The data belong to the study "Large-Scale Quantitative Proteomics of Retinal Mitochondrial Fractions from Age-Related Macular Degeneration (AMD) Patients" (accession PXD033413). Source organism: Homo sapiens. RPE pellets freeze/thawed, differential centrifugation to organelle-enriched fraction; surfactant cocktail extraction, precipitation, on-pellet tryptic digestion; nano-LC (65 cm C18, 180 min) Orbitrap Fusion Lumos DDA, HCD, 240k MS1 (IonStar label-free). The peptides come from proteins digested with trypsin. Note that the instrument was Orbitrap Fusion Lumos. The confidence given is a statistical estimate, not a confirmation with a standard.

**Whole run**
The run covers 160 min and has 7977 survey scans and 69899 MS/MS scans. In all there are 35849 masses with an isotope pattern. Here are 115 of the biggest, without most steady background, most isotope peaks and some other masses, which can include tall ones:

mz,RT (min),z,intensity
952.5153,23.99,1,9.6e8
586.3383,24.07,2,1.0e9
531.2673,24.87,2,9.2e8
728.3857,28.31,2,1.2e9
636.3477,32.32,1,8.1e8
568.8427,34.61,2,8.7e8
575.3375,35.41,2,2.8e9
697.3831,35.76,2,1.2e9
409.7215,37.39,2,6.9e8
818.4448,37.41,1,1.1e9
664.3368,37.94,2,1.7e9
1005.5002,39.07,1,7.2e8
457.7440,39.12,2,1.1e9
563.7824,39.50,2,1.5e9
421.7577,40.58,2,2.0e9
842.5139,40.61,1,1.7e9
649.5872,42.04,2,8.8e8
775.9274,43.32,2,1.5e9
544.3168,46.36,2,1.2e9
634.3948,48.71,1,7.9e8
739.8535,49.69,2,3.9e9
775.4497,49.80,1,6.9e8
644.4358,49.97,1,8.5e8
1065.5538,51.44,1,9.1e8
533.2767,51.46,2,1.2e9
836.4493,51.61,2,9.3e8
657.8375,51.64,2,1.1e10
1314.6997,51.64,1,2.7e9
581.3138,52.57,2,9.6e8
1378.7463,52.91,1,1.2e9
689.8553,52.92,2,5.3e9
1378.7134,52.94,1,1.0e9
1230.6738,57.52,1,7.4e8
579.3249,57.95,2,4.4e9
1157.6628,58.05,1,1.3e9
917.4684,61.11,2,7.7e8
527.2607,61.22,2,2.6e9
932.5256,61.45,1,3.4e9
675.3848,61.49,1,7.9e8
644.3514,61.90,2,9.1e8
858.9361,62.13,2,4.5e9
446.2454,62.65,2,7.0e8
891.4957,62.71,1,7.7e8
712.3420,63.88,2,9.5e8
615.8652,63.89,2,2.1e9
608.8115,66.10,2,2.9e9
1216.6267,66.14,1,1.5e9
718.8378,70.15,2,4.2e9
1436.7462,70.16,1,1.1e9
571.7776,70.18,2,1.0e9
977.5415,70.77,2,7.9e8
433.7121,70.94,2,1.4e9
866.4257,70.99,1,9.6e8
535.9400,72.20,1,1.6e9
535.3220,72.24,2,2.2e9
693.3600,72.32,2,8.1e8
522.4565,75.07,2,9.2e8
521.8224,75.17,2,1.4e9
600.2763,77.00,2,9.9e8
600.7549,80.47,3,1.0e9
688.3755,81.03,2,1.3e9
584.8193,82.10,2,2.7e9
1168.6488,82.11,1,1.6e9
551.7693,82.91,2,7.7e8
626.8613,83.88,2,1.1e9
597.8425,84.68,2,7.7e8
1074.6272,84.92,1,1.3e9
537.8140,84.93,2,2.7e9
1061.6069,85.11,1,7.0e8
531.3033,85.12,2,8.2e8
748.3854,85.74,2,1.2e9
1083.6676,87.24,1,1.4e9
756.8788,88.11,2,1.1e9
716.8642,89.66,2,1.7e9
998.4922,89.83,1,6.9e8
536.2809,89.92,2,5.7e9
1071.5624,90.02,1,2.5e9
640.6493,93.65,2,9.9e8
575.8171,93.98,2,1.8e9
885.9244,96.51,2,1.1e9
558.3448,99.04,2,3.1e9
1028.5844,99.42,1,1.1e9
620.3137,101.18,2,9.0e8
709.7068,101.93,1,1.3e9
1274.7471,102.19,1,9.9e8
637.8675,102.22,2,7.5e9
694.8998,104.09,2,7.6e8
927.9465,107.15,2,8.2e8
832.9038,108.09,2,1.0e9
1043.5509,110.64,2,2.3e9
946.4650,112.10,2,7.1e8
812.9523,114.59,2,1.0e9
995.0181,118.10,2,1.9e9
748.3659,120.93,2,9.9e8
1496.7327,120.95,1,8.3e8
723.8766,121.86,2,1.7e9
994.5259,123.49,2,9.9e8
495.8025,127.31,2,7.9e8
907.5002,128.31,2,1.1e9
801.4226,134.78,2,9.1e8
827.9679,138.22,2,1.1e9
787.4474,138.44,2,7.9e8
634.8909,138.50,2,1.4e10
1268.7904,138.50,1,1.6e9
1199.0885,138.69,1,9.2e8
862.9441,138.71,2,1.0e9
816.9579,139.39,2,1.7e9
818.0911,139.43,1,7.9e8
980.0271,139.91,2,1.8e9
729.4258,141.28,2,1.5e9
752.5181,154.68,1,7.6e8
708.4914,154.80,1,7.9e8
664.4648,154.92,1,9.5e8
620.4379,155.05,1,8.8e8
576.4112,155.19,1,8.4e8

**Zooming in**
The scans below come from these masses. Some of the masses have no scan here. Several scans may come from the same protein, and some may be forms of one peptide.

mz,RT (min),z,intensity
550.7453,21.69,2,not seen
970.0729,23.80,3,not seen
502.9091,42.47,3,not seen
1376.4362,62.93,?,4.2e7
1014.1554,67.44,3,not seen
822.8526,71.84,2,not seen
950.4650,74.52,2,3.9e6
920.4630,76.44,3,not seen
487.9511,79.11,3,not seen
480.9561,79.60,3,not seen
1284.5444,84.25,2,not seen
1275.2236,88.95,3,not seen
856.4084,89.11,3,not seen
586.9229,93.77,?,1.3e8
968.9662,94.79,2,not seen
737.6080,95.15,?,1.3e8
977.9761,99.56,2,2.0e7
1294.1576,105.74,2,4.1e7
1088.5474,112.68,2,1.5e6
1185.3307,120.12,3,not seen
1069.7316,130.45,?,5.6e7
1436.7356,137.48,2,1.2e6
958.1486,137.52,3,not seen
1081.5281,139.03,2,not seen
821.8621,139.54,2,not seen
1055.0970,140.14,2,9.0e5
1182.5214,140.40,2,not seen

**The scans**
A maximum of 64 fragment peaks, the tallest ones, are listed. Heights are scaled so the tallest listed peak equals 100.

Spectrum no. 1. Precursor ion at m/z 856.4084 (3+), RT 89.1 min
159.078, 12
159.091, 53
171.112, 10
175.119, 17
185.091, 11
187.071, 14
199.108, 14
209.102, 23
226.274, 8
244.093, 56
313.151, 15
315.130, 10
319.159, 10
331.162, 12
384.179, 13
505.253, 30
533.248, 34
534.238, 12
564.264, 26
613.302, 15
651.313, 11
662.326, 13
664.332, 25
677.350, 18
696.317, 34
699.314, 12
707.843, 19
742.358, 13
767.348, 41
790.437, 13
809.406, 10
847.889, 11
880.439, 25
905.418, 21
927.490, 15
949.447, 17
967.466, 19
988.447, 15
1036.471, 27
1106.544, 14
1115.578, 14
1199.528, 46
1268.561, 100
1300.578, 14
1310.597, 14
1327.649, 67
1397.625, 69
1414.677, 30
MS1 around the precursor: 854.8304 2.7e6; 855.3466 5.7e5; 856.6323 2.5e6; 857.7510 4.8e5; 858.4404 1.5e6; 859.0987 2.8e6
What each peak is:
mz,ion
319.16,y3
564.26,y6
677.35,y7
790.44,y8
927.49,y9
1115.58,y11
1327.65,y13
664.33,y13 2+
1414.68,y14
707.84,y14 2+
209.10,b2
533.25,b6
696.32,b7
767.35,b8
384.18,b8 2+
880.44,b9
967.47,b10
949.45,b10-H2O
505.25,a6
159.08,int(SA)
171.11,int(GI)
185.09,int(SP)
651.31,int(PDSTHL)
159.09,immonium W
Sequences that fit:
#1 AHD[Dehydrated]GGIYAISWSPDSTHLLSASGDK	good
Protein: WD repeat-containing protein 1 (WDR1, O75083)

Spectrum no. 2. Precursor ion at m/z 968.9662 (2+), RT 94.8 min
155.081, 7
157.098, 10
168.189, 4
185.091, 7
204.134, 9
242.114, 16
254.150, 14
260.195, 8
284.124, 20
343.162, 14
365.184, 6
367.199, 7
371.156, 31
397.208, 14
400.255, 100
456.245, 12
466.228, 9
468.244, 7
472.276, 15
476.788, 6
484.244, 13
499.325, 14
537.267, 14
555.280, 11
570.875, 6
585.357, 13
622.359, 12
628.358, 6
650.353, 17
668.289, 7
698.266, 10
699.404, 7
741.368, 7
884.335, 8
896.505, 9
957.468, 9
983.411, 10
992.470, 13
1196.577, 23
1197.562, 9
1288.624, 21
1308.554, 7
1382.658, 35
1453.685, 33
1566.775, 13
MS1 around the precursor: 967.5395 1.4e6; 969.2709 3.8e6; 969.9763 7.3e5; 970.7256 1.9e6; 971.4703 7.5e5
What each peak is:
mz,ion
400.26,y4
499.33,y5
628.36,y6
699.40,y7
1196.58,y12
1382.66,y13
1453.69,y14
1566.78,y15
185.09,b2
242.11,b3
371.16,b4
484.24,b5
555.28,b6
741.37,b7
466.23,b5-H2O
537.27,b6-H2O
157.10,a2
343.16,a4
456.25,a5
155.08,int(PG)
254.15,int(VPG)
284.12,int(PGE)
397.21,int(PGEL)
468.24,int(PGELA)
Sequences that fit:
#1 SPGELAWD[Dehydrated]AAEEAEVPGVK	tentative
#2 SPGELAWDAAE[Dehydrated]EAEVPGVK	speculative
#3 SPGELAWDAAEE[Dehydrated]AEVPGVK	speculative
Too few site-determining ions to place the modification firmly.
Protein: Chloride intracellular channel protein 6 (CLIC6, Q96NY7)

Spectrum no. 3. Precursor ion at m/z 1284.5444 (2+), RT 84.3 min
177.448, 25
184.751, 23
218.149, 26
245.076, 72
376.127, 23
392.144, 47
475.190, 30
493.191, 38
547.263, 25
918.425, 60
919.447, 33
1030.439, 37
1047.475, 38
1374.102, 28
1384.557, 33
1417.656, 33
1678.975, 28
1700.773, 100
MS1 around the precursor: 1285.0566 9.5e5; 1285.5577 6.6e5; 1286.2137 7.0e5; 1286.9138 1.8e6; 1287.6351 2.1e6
What each peak is:
mz,ion
218.15,y2
918.43,y8
1047.48,y9
1417.66,y12
1700.77,y15
245.08,b2
392.14,b3
493.19,b4
1030.44,y9-NH3
376.13,int(NTC[Carbamidomethyl])
Sequences that fit:
#1 DEFTNTC[Carbamidomethyl]PADQEIEHAYS[Formyl]DVAK	speculative
Protein: Chloride intracellular channel protein 6 (CLIC6, Q96NY7), if the peptide is right

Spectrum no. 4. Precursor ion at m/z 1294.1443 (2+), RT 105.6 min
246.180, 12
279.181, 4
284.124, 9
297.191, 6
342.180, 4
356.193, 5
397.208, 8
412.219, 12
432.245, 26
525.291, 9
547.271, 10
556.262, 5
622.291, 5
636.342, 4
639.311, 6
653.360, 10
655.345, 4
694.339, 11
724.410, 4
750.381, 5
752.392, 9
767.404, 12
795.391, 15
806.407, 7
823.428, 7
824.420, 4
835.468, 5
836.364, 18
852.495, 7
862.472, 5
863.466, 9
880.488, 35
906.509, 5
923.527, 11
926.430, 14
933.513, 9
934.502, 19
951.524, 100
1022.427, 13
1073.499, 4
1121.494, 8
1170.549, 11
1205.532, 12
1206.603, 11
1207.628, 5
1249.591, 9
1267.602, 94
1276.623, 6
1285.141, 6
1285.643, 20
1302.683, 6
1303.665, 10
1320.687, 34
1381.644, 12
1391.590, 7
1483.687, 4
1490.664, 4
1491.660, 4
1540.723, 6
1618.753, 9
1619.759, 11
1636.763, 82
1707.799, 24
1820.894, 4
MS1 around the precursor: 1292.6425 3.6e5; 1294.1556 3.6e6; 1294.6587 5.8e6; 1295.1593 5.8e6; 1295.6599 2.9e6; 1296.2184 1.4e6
What each peak is:
mz,ion
246.18,y2
432.25,y4
547.27,y5
694.34,y6
795.39,y7
926.43,y8
1073.50,y9
1170.55,y10
1267.60,y11
1381.64,y12
1636.76,y15
1707.80,y16
1820.89,y17
297.19,b3
412.22,b4
653.36,b6
767.40,b7
880.49,b8
951.52,b9
1320.69,b13
1249.59,y11-H2O
1618.75,y15-H2O
279.18,b3-H2O
750.38,b7-NH3
862.47,b8-H2O
863.47,b8-NH3
933.51,b9-H2O
934.50,b9-NH3
1302.68,b13-H2O
1303.67,b13-NH3
852.50,a8
923.53,a9
1285.14,p-H2O 2+
1285.64,p-NH3 2+
284.12,int(PAD)
342.18,int(PPF)
356.19,int(LQN)
397.21,int(PADL)
639.31,int(PADLQN)
1619.76,y15-H2O M+1
Sequences that fit:
#1 KPADLQNLAPGTNPPFMTFDGEVK	firm
Protein: Chloride intracellular channel protein 6 (CLIC6, Q96NY7)

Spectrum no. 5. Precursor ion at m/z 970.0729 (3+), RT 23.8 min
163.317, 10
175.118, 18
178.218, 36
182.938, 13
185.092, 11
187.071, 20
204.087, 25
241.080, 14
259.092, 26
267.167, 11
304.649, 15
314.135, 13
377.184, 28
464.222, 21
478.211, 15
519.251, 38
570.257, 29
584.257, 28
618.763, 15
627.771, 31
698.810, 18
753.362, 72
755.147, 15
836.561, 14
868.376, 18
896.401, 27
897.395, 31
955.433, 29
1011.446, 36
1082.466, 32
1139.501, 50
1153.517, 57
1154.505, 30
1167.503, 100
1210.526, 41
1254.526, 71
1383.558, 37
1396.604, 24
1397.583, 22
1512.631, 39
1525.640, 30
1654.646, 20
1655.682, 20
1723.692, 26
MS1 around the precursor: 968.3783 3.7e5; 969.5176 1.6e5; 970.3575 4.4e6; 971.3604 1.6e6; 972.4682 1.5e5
What each peak is:
mz,ion
175.12,y1
519.25,y5
868.38,y8
955.43,y9
478.21,y9 2+
1167.50,y11
584.26,y11 2+
1254.53,y12
627.77,y12 2+
1383.56,y13
1512.63,y14
185.09,b2
314.14,b3
753.36,b7
377.18,b7 2+
1011.45,b9
1082.47,b10
1153.52,b11
1210.53,b12
1396.60,b14
698.81,b14 2+
1525.64,b15
618.76,y12-H2O 2+
1723.69,b17-H2O
187.07,int(EG)
241.08,int(EE-H2O)
259.09,int(EE)
Sequences that fit:
#1 SPEGPREEEAAGGEEESPDSS[Formyl]PHGEASR	fair
#2 SPEGPREEEAAGGEEESPDS[Formyl]SPHGEASR	speculative
Too few site-determining ions to place the modification firmly.
Protein: Chloride intracellular channel protein 6 (CLIC6, Q96NY7)

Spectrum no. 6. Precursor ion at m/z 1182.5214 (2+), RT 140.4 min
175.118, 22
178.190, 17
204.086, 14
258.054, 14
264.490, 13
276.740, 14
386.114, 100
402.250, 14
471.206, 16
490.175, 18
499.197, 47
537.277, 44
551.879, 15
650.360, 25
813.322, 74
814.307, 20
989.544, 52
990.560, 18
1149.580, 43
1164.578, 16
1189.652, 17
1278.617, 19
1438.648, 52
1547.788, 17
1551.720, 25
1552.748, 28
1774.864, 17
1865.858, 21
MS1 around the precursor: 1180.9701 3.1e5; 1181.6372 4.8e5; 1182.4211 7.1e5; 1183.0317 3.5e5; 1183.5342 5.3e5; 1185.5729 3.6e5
What each peak is:
mz,ion
175.12,y1
537.28,y5
650.36,y6
989.54,y9
1149.58,y10
1278.62,y11
1438.65,y12
1551.72,y13
1865.86,y16
258.05,b2
386.11,b3
499.20,b4
813.32,b7
471.21,a4
Sequences that fit:
#1 C[Carbamidomethyl]N[Ammonia-loss]QIANELC[Carbamidomethyl]EC[Carbamidomethyl]PELLGSAFR	tentative
#2 C[Carbamidomethyl]NQ[Ammonia-loss]IANELC[Carbamidomethyl]EC[Carbamidomethyl]PELLGSAFR	speculative
Too few site-determining ions to place the modification firmly.
Protein: Glutamate--cysteine ligase catalytic subunit (GCLC, P48506), if the peptide is right

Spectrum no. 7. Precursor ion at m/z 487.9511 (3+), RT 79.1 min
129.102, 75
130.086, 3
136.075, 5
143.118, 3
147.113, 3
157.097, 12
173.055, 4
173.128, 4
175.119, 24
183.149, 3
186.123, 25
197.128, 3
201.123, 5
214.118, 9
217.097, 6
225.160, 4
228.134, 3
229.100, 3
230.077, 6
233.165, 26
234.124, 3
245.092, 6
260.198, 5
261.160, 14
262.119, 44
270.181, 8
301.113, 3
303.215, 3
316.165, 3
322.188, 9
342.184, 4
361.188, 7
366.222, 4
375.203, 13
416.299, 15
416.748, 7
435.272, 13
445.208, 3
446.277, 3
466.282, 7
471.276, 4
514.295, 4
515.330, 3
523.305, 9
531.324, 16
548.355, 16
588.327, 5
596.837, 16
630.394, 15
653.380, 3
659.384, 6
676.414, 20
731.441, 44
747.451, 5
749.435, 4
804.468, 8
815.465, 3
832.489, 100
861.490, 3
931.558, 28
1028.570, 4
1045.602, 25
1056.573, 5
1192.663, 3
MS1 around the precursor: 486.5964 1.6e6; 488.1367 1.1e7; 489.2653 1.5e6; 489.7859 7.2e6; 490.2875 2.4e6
What each peak is:
mz,ion
175.12,y1
303.22,y2
416.30,y3
531.32,y4
630.39,y5
731.44,y6
366.22,y6 2+
832.49,y7
416.75,y7 2+
931.56,y8
466.28,y8 2+
1045.60,y9
523.31,y9 2+
1192.66,y10
596.84,y10 2+
653.38,y11 2+
157.10,b2
270.18,b3
514.30,y4-NH3
815.47,y7-NH3
1028.57,y9-NH3
588.33,y10-NH3 2+
129.10,a2
173.13,int(VT-CO)
186.12,int(NV-CO)
201.12,int(VT)
214.12,int(NV)
233.17,int(IF-CO)
234.12,int(FN-CO)
261.16,int(IF)
262.12,int(FN)
361.19,int(FNV)
375.20,int(IFN)
Sequences that fit:
#1 GVIFNVTTVDLKR	firm
Protein: Chloride intracellular channel protein 6 (CLIC6, Q96NY7)

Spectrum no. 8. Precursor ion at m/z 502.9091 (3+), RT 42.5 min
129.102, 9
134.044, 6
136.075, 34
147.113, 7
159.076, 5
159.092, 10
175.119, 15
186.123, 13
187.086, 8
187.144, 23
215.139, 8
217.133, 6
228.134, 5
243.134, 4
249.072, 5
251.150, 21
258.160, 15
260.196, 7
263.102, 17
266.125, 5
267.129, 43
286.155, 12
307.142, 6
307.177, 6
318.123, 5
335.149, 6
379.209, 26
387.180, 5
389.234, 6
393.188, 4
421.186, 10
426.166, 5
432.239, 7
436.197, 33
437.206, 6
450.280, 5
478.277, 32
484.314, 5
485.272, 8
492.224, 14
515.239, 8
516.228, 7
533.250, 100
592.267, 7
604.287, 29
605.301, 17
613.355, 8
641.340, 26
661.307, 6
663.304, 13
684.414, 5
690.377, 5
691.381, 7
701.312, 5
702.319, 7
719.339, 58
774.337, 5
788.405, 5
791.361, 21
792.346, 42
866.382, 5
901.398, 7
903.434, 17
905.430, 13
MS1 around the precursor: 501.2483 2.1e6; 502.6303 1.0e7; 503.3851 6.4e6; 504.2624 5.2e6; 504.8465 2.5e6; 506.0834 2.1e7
What each peak is:
mz,ion
175.12,y1
335.15,y2
436.20,y3
533.25,y4
267.13,y4 2+
604.29,y5
866.38,y7
251.15,b2
379.21,b3
478.28,b4
641.34,b5
788.41,b6
903.43,b7
318.12,y2-NH3
515.24,y4-H2O
516.23,y4-NH3
450.28,a4
228.13,int(QV)
263.10,int(FD)
266.13,int(HQ)
426.17,int(YFD)
136.08,immonium Y
Sequences that fit:
#1 LHQVYFDAPTC[Carbamidomethyl]R	firm
Protein: Synaptophysin (SYP, P08247)

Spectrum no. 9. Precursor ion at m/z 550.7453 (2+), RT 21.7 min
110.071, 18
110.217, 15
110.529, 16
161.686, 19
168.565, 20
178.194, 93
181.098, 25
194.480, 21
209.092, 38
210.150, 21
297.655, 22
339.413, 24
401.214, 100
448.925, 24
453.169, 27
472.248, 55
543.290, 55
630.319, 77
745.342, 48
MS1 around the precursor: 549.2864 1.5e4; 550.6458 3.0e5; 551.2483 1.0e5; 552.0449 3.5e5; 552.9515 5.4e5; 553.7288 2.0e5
What each peak is:
mz,ion
401.21,y3
472.25,y4
543.29,y5
630.32,y6
745.34,y7
209.09,b2-H2O
453.17,b4-H2O
Sequences that fit:
#1 EPEDSAAPER	firm
Protein: Chloride intracellular channel protein 6 (CLIC6, Q96NY7)

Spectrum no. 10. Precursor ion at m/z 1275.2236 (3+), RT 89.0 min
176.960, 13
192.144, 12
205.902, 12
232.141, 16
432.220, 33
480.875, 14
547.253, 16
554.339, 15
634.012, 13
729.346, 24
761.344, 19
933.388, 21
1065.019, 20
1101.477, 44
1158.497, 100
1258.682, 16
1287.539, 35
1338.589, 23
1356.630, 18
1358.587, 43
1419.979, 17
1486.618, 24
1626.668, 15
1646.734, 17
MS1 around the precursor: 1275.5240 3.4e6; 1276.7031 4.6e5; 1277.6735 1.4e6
What each peak is:
mz,ion
232.14,y2
432.22,y4
547.25,y5
761.34,y7
933.39,y9
1101.48,y11
1158.50,y12
1287.54,y13
1358.59,y14
1486.62,y15
1338.59,b15-H2O
Sequences that fit:
#1 VGDSVDAEGPAGDSVDAEGPLGDNIQAEGPAGDS[Formyl]VDAEGR	tentative
Protein: Chloride intracellular channel protein 6 (CLIC6, Q96NY7), if the peptide is right

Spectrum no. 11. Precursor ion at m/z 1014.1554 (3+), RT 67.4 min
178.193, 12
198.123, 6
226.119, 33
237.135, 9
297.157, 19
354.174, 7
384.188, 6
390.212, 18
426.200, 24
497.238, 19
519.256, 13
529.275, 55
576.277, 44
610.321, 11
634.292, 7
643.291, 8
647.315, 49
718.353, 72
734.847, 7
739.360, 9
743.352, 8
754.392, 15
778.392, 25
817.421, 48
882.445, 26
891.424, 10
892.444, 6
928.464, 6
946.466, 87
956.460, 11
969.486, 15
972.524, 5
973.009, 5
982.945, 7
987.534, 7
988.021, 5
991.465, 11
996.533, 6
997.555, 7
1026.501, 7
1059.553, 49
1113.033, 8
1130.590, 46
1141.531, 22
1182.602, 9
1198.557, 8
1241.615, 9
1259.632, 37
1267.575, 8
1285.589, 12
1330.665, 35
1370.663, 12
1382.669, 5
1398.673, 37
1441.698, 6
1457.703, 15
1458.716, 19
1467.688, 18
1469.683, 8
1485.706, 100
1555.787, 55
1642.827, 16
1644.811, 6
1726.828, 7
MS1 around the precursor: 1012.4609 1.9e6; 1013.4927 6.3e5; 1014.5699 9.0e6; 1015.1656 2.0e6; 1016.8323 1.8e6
What each peak is:
mz,ion
390.21,y4
519.26,y5
576.28,y6
647.32,y7
718.35,y8
817.42,y9
946.47,y10
1059.55,y11
1130.59,y12
1259.63,y13
1330.67,y14
1458.72,y15
1555.79,y16
778.39,y16 2+
1642.83,y17
529.28,b5
754.39,b7
882.45,b8
969.49,b9
1026.50,b10
1141.53,b11
1198.56,b12
1285.59,b13
643.29,b13 2+
1398.67,b14
1485.71,b15
743.35,b15 2+
891.42,b18 2+
991.47,b20 2+
928.46,y10-H2O
1241.62,y13-H2O
1441.70,y15-NH3
1267.58,b13-H2O
634.29,b13-H2O 2+
1467.69,b15-H2O
734.85,b15-NH3 2+
982.95,b20-NH3 2+
1457.70,a15
198.12,int(PQ-CO)
226.12,int(PQ)
297.16,int(PQA)
384.19,int(SPQA)
426.20,int(PQAE)
497.24,int(PQAEA)
610.32,int(PQAEAI)
Sequences that fit:
#1 RVSGEPQQSGDGSLSPQAEAIEVAAGESAGR	firm
Protein: Chloride intracellular channel protein 6 (CLIC6, Q96NY7)

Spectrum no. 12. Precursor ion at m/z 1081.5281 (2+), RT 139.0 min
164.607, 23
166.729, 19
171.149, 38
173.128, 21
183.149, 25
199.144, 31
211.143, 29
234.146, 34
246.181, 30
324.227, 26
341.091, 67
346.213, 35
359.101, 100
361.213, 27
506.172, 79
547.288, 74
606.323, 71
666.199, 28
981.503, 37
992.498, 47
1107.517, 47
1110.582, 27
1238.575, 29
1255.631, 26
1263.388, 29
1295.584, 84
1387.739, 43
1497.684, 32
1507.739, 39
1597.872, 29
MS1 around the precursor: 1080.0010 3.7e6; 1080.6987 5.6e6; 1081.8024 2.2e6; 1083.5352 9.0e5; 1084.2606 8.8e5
What each peak is:
mz,ion
234.15,y2
606.32,y6
981.50,y9
199.14,b2
346.21,b3
171.15,a2
Sequences that fit:
#1 VVFMGDDTWKDLFPGAFSK selected as M+2	good
Protein: GPI ethanolamine phosphate transferase 3, catalytic subunit (PIGO, Q8TEQ8)

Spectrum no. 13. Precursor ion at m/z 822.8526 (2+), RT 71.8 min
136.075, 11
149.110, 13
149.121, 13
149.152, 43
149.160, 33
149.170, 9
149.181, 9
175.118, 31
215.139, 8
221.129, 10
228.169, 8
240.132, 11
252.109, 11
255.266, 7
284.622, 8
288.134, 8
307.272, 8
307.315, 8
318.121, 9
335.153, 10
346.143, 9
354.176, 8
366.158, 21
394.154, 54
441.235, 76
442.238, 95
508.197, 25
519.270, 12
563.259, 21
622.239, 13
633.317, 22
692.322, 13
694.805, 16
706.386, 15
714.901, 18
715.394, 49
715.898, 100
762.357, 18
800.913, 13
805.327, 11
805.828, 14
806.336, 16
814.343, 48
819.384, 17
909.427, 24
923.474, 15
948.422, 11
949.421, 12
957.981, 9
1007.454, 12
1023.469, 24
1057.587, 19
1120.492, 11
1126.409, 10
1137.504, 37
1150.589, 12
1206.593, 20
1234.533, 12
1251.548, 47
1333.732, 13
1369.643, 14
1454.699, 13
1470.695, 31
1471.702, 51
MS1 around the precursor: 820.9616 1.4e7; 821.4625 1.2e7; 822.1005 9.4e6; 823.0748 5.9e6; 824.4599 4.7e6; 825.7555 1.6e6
What each peak is:
mz,ion
175.12,y1
335.15,y2
519.27,y4
633.32,y5
762.36,y6
909.43,y7
1023.47,y8
1137.50,y9
1251.55,y10
694.81,y11 2+
394.15,b3
508.20,b4
622.24,b5
318.12,y2-NH3
1120.49,y9-NH3
1234.53,y10-NH3
366.16,a3
814.34,p-NH3 2+
Sequences that fit:
#1 C[Pyro-carbamidomethyl]LHNNNFENALC[Carbamidomethyl]R	fair
Protein: Cytochrome c oxidase assembly protein COX19 (COX19, Q49B96), if the peptide is right

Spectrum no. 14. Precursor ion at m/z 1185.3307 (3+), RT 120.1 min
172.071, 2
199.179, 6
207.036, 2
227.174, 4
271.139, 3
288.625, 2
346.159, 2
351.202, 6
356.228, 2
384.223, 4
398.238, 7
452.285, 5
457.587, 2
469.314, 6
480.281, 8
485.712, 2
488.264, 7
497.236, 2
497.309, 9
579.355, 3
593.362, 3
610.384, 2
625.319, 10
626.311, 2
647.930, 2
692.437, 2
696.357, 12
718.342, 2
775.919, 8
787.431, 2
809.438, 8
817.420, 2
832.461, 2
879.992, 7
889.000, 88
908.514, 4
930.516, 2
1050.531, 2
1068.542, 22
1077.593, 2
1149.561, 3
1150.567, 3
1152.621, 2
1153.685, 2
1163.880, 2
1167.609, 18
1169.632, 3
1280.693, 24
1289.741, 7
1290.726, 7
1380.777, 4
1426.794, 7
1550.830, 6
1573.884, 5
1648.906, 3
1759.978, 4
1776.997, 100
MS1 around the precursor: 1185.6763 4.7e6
What each peak is:
mz,ion
579.36,y5
692.44,y6
1380.78,y24 2+
1573.88,y28-H2O 2+
1777.00,p 2+
Sequences that fit:
#1 LQFSFLGQHPQQLQPRTTIGVQSRLLPPPLR selected as M+1	speculative

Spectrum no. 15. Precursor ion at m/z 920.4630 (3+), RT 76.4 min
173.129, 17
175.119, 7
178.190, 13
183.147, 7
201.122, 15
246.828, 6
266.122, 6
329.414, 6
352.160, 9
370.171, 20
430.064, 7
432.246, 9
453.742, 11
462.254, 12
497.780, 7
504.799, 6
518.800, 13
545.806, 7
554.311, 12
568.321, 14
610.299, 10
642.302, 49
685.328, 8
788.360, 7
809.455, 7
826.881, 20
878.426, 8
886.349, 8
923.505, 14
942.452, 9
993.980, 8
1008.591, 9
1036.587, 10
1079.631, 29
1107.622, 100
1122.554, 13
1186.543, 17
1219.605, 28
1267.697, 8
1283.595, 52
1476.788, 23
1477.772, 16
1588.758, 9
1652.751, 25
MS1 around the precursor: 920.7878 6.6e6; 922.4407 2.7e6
What each peak is:
mz,ion
432.25,y4
1186.54,y10
1283.60,y11
642.30,y11 2+
1652.75,y15
826.88,y15 2+
568.32,b5
809.46,b7
923.51,b8
462.25,b8 2+
1036.59,b9
518.80,b9 2+
1107.62,b10
554.31,b10 2+
1476.79,b14
878.43,y8-CH4SO
610.30,y11-CH4SO 2+
1588.76,y15-CH4SO
453.74,b8-NH3 2+
545.81,b10-NH3 2+
1008.59,a9
1079.63,a10
370.17,int(PGTN)
Sequences that fit:
#1 RKPADLQNLAPGTNPPFM[Oxidation]TFDGEVK	good
Protein: Chloride intracellular channel protein 6 (CLIC6, Q96NY7)

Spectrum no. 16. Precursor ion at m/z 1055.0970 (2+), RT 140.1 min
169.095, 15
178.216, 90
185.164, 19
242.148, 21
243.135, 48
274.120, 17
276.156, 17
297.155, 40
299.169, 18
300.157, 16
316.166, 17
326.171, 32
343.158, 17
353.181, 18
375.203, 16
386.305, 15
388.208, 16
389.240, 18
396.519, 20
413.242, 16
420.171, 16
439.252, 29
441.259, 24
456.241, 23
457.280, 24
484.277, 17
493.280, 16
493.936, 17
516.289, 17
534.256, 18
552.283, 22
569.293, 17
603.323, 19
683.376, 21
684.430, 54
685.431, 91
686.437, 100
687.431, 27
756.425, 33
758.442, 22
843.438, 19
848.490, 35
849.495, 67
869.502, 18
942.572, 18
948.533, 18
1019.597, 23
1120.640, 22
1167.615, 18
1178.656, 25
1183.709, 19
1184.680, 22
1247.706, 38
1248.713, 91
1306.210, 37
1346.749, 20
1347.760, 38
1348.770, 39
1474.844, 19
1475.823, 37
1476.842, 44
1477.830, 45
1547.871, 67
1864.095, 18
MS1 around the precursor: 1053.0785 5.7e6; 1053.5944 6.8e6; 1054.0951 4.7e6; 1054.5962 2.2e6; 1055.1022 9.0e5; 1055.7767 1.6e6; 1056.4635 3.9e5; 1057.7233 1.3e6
What each peak is:
mz,ion
276.16,y2
389.24,y3
758.44,y7
942.57,y9
1183.71,y11
456.24,b4
683.38,b6
1167.62,b10
552.28,b5-H2O
185.16,a2
Sequences that fit:
#1 VLQDNLDKLQALANALLEK	good
Protein: Mitochondrial inner membrane m-AAA protease component paraplegin (SPG7, Q9UQ90)

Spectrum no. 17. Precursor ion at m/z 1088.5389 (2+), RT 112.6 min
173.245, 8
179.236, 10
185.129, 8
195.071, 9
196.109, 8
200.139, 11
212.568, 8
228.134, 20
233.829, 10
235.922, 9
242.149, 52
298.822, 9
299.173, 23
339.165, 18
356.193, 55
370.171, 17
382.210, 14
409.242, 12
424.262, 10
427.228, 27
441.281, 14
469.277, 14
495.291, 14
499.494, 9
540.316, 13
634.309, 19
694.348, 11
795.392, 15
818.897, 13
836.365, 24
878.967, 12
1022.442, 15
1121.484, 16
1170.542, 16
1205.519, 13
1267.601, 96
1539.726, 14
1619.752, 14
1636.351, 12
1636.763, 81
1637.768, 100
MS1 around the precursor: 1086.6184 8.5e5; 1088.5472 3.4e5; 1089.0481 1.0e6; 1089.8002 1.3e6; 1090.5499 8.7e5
Compared with scan 4, this peptide measures about 411.21 Da lighter. Recurring here: that scan's y6, y7, y10, y11 and y15. Moved by the same mass: that scan's b6 to 242.15 (b2 here), b7 to 356.19 (b3 here), b8 to 469.28 (b4 here), b9 to 540.32 (b5 here).
What each peak is:
mz,ion
694.35,y6
795.39,y7
1170.54,y10
1267.60,y11
634.31,y11 2+
1539.73,y14
1636.76,y15
818.90,y15 2+
242.15,b2
356.19,b3
469.28,b4
540.32,b5
1619.75,y15-NH3
339.17,b3-NH3
441.28,a4
185.13,int(LA)
200.14,int(NL-CO)
228.13,int(NL)
299.17,int(NLA)
370.17,int(PGTN)
427.23,int(QNLA)
1637.77,y15 M+1
Sequences that fit:
#1 LQNLAPGTNPPFMTFDGEVK	good
Protein: Chloride intracellular channel protein 6 (CLIC6, Q96NY7)

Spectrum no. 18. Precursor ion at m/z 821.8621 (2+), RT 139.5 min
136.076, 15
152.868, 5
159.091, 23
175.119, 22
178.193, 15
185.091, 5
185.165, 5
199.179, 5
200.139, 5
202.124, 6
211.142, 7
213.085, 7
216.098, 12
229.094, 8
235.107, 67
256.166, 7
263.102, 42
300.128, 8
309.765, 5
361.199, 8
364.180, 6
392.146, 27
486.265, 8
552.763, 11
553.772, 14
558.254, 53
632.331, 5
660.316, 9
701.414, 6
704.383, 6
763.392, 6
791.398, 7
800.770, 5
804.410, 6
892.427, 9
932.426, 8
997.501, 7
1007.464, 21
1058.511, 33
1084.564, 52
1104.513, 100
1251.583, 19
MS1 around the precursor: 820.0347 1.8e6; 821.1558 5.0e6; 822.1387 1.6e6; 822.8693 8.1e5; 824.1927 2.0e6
What each peak is:
mz,ion
175.12,y1
361.20,y2
763.39,y6
892.43,y7
1007.46,y8
1104.51,y9
552.76,y9 2+
1251.58,y10
263.10,b2
392.15,b3
235.11,a2
159.09,immonium W
Sequences that fit:
#1 DFEFPS[Formyl]EMTGIWR	good
Protein: Chloride intracellular channel protein 6 (CLIC6, Q96NY7)

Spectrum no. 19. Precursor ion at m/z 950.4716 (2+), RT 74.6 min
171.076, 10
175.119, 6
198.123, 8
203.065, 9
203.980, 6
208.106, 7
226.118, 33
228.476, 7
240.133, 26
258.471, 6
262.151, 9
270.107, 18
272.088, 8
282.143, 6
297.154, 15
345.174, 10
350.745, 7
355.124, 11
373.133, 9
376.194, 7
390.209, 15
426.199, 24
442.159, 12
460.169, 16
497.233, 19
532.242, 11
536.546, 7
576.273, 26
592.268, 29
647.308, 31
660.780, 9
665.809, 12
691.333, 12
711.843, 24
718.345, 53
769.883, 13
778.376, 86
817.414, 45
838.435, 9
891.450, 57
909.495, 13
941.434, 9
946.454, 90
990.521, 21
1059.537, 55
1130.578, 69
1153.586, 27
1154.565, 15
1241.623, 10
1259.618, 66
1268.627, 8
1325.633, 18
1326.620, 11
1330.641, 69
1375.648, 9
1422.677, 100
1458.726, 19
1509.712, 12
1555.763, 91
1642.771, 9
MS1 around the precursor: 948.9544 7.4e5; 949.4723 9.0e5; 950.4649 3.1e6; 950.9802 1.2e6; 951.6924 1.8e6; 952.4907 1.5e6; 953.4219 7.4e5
Against scan 11, the neutral mass is about 1140.52 Da lighter. Recurring here: scan 11's y10, y11, y12, y13, y14, y15, y16 and y16 2+.
What each peak is:
mz,ion
175.12,y1
390.21,y4
576.27,y6
647.31,y7
718.35,y8
817.41,y9
946.45,y10
1059.54,y11
1130.58,y12
1259.62,y13
1330.64,y14
1458.73,y15
1555.76,y16
778.38,y16 2+
345.17,b4
1241.62,y13-H2O
769.88,y16-NH3 2+
240.13,b3-H2O
198.12,int(PQ-CO)
226.12,int(PQ)
297.15,int(PQA)
426.20,int(PQAE)
497.23,int(PQAEA)
Sequences that fit:
#1 GSLSPQAEAIEVAAGESAGR	firm
Protein: Chloride intracellular channel protein 6 (CLIC6, Q96NY7)

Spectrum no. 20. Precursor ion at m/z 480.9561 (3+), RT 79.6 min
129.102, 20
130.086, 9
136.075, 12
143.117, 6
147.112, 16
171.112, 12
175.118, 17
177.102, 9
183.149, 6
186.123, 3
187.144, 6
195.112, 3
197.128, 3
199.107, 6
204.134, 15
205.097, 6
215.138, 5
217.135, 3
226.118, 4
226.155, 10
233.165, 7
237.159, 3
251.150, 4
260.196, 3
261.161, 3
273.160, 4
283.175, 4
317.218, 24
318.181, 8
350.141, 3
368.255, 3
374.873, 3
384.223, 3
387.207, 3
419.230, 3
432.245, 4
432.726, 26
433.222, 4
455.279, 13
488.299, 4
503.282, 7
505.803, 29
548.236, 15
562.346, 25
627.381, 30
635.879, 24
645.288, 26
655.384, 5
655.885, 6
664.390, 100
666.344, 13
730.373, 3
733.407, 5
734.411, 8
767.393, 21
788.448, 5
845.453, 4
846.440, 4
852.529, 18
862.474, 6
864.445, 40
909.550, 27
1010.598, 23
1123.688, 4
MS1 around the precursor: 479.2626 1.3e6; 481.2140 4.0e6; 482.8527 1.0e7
What each peak is:
mz,ion
175.12,y1
627.38,y5
852.53,y7
909.55,y8
455.28,y8 2+
1010.60,y9
505.80,y9 2+
1123.69,y10
562.35,y10 2+
635.88,y11 2+
664.39,y12 2+
171.11,b2
318.18,b3
655.38,y12-H2O 2+
143.12,a2
177.10,int(GF-CO)
187.14,int(LT-CO)
197.13,int(LT-H2O)
205.10,int(GF)
215.14,int(LT)
226.16,int(PK)
233.17,int(FL-CO)
261.16,int(FL)
283.18,int(GPK)
384.22,int(TGPK)
419.23,int(GFLT)
655.89,y12-H2O 2+ M+1
Sequences that fit:
#1 IGFLTGPKPLIER	firm
Protein: Kynurenine/alpha-aminoadipate aminotransferase, mitochondrial (AADAT, Q8N5Z0)

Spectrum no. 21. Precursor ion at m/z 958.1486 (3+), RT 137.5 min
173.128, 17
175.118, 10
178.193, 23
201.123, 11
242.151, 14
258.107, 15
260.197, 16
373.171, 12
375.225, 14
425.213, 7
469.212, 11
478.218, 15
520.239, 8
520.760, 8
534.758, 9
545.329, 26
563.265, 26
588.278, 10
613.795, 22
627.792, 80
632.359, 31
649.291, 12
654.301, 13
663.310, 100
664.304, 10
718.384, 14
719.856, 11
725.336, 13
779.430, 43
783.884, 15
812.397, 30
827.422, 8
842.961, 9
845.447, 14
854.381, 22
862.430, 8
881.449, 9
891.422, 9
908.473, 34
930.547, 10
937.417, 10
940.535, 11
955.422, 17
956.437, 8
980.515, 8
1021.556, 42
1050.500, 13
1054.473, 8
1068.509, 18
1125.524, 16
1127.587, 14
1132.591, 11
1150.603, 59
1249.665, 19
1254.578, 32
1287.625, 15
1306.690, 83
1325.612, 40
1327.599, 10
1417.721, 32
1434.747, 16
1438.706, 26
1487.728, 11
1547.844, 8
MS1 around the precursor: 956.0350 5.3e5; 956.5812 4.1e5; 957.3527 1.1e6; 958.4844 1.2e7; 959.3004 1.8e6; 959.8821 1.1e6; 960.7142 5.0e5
What each peak is:
mz,ion
260.20,y2
375.23,y3
545.33,y5
632.36,y6
779.43,y7
908.47,y8
1021.56,y9
1150.60,y10
1249.67,y11
1306.69,y12
1434.75,y13
1547.84,y14
862.43,y23 3+
201.12,b2
425.21,b4
588.28,b5
725.34,b6
854.38,b7
955.42,b8
478.22,b8 2+
1068.51,b9
534.76,b9 2+
1125.52,b10
563.27,b10 2+
1254.58,b11
627.79,b11 2+
1325.61,b12
663.31,b12 2+
1438.71,b13
719.86,b13 2+
783.88,b14 2+
812.40,b15 2+
1132.59,y10-H2O
1417.72,y13-NH3
937.42,b8-H2O
469.21,b8-H2O 2+
1050.50,b9-H2O
654.30,b12-H2O 2+
173.13,a2
242.15,int(LQ)
258.11,int(GEA)
373.17,int(SGLD)
Sequences that fit:
#1 SISHYHETLGEALQGVELEFSGLDIK	firm
Protein: Transmembrane 9 superfamily member 3 (TM9SF3, Q9HD45)

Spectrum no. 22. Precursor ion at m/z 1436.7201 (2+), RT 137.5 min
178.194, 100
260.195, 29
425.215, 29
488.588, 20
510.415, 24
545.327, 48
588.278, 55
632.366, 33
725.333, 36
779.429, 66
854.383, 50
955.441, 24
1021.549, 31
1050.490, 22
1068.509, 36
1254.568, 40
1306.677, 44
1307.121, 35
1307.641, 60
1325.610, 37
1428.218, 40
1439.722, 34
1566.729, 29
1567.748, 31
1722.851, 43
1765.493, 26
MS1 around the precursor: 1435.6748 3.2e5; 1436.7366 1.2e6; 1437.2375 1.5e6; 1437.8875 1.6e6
Same neutral mass as scan 21, in a different charge state and at about the same time. Shared peaks include scan 21's b11, b12, y2, y5, y6, y7, y9 and y12.
What each peak is:
mz,ion
260.20,y2
545.33,y5
632.37,y6
779.43,y7
1021.55,y9
1306.68,y12
425.22,b4
588.28,b5
725.33,b6
854.38,b7
955.44,b8
1068.51,b9
1254.57,b11
1325.61,b12
1566.73,b14
1722.85,b16
1307.12,b24 2+
1050.49,b9-H2O
1428.22,p-NH3 2+
Sequences that fit:
#1 SISHYHETLGEALQGVELEFSGLDIK	firm
Protein: Transmembrane 9 superfamily member 3 (TM9SF3, Q9HD45)

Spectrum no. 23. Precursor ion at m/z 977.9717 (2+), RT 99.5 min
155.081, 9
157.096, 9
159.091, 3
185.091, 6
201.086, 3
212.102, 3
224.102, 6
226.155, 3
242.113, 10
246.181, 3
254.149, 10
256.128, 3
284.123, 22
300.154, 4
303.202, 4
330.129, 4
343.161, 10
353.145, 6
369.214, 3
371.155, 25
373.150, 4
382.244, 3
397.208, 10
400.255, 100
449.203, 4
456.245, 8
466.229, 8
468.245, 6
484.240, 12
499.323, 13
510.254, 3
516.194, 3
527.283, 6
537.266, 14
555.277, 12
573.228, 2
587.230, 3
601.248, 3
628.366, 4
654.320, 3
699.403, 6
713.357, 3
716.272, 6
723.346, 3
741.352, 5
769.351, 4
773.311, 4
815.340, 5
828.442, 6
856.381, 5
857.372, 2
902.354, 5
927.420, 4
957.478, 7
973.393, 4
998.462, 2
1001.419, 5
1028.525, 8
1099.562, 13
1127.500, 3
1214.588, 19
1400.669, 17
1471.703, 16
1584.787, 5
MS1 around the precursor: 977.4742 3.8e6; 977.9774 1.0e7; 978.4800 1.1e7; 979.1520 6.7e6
What each peak is:
mz,ion
246.18,y2
303.20,y3
400.26,y4
499.32,y5
628.37,y6
699.40,y7
828.44,y8
1028.53,y10
1099.56,y11
1214.59,y12
1400.67,y13
1471.70,y14
1584.79,y15
185.09,b2
242.11,b3
371.16,b4
484.24,b5
555.28,b6
741.35,b7
856.38,b8
927.42,b9
998.46,b10
1127.50,b11
382.24,y4-H2O
224.10,b3-H2O
353.15,b4-H2O
466.23,b5-H2O
537.27,b6-H2O
723.35,b7-H2O
157.10,a2
343.16,a4
456.25,a5
527.28,a6
713.36,a7
155.08,int(PG)
201.09,int(AE)
254.15,int(VPG)
284.12,int(PGE)
300.15,int(GEL)
330.13,int(AEE)
373.15,int(AWD)
397.21,int(PGEL)
468.25,int(PGELA)
654.32,int(PGELAW)
159.09,immonium W
Sequences that fit:
#1 SPGELAWDAAEEAEVPGVK	firm
Protein: Chloride intracellular channel protein 6 (CLIC6, Q96NY7)

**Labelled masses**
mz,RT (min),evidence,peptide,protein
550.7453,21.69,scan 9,EPEDSAAPER,CLIC6
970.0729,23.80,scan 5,SPEGPREEEAAGGEEESPDSS[Formyl]PHGEASR (site uncertain),CLIC6
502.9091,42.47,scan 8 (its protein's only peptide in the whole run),LHQVYFDAPTC[Carbamidomethyl]R,SYP (rests on one peptide)
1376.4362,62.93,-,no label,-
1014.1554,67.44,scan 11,RVSGEPQQSGDGSLSPQAEAIEVAAGESAGR,CLIC6
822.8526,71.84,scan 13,C[Pyro-carbamidomethyl]LHNNNFENALC[Carbamidomethyl]R (uncertain),"COX19, if the peptide is right"
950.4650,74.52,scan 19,GSLSPQAEAIEVAAGESAGR,CLIC6
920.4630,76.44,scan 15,RKPADLQNLAPGTNPPFM[Oxidation]TFDGEVK,CLIC6
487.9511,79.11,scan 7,GVIFNVTTVDLKR,CLIC6
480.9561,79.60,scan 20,IGFLTGPKPLIER,AADAT
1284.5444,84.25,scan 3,DEFTNTC[Carbamidomethyl]PADQEIEHAYS[Formyl]DVAK (only a guess),"CLIC6, if the peptide is right"
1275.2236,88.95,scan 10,VGDSVDAEGPAGDSVDAEGPLGDNIQAEGPAGDS[Formyl]VDAEGR (only a guess),"CLIC6, if the peptide is right"
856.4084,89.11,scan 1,AHD[Dehydrated]GGIYAISWSPDSTHLLSASGDK,WDR1
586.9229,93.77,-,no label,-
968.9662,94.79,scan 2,SPGELAWD[Dehydrated]AAEEAEVPGVK (site uncertain),CLIC6
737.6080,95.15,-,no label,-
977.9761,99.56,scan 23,SPGELAWDAAEEAEVPGVK,CLIC6
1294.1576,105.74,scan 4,KPADLQNLAPGTNPPFMTFDGEVK,CLIC6
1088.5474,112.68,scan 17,LQNLAPGTNPPFMTFDGEVK,CLIC6
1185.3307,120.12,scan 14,LQFSFLGQHPQQLQPRTTIGVQSRLLPPPLR selected as M+1 (only a guess),-
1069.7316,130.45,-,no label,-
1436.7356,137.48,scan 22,SISHYHETLGEALQGVELEFSGLDIK,TM9SF3
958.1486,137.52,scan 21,SISHYHETLGEALQGVELEFSGLDIK,TM9SF3
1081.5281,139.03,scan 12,VVFMGDDTWKDLFPGAFSK selected as M+2,PIGO
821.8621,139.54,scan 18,DFEFPS[Formyl]EMTGIWR,CLIC6
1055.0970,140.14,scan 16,VLQDNLDKLQALANALLEK,SPG7
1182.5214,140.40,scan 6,C[Carbamidomethyl]N[Ammonia-loss]QIANELC[Carbamidomethyl]EC[Carbamidomethyl]PELLGSAFR (uncertain),"GCLC, if the peptide is right"

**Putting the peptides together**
- Scans 2, 4, 5, 7, 9, 11, 15, 17, 18, 19 and 23: 10 peptides of Chloride intracellular channel protein 6 (CLIC6, Q96NY7). These scans cover residues 128-137, 291-340, 377-404, 501-537 and 659-671 of its 704 residues. Scans 3 and 10 may belong here too.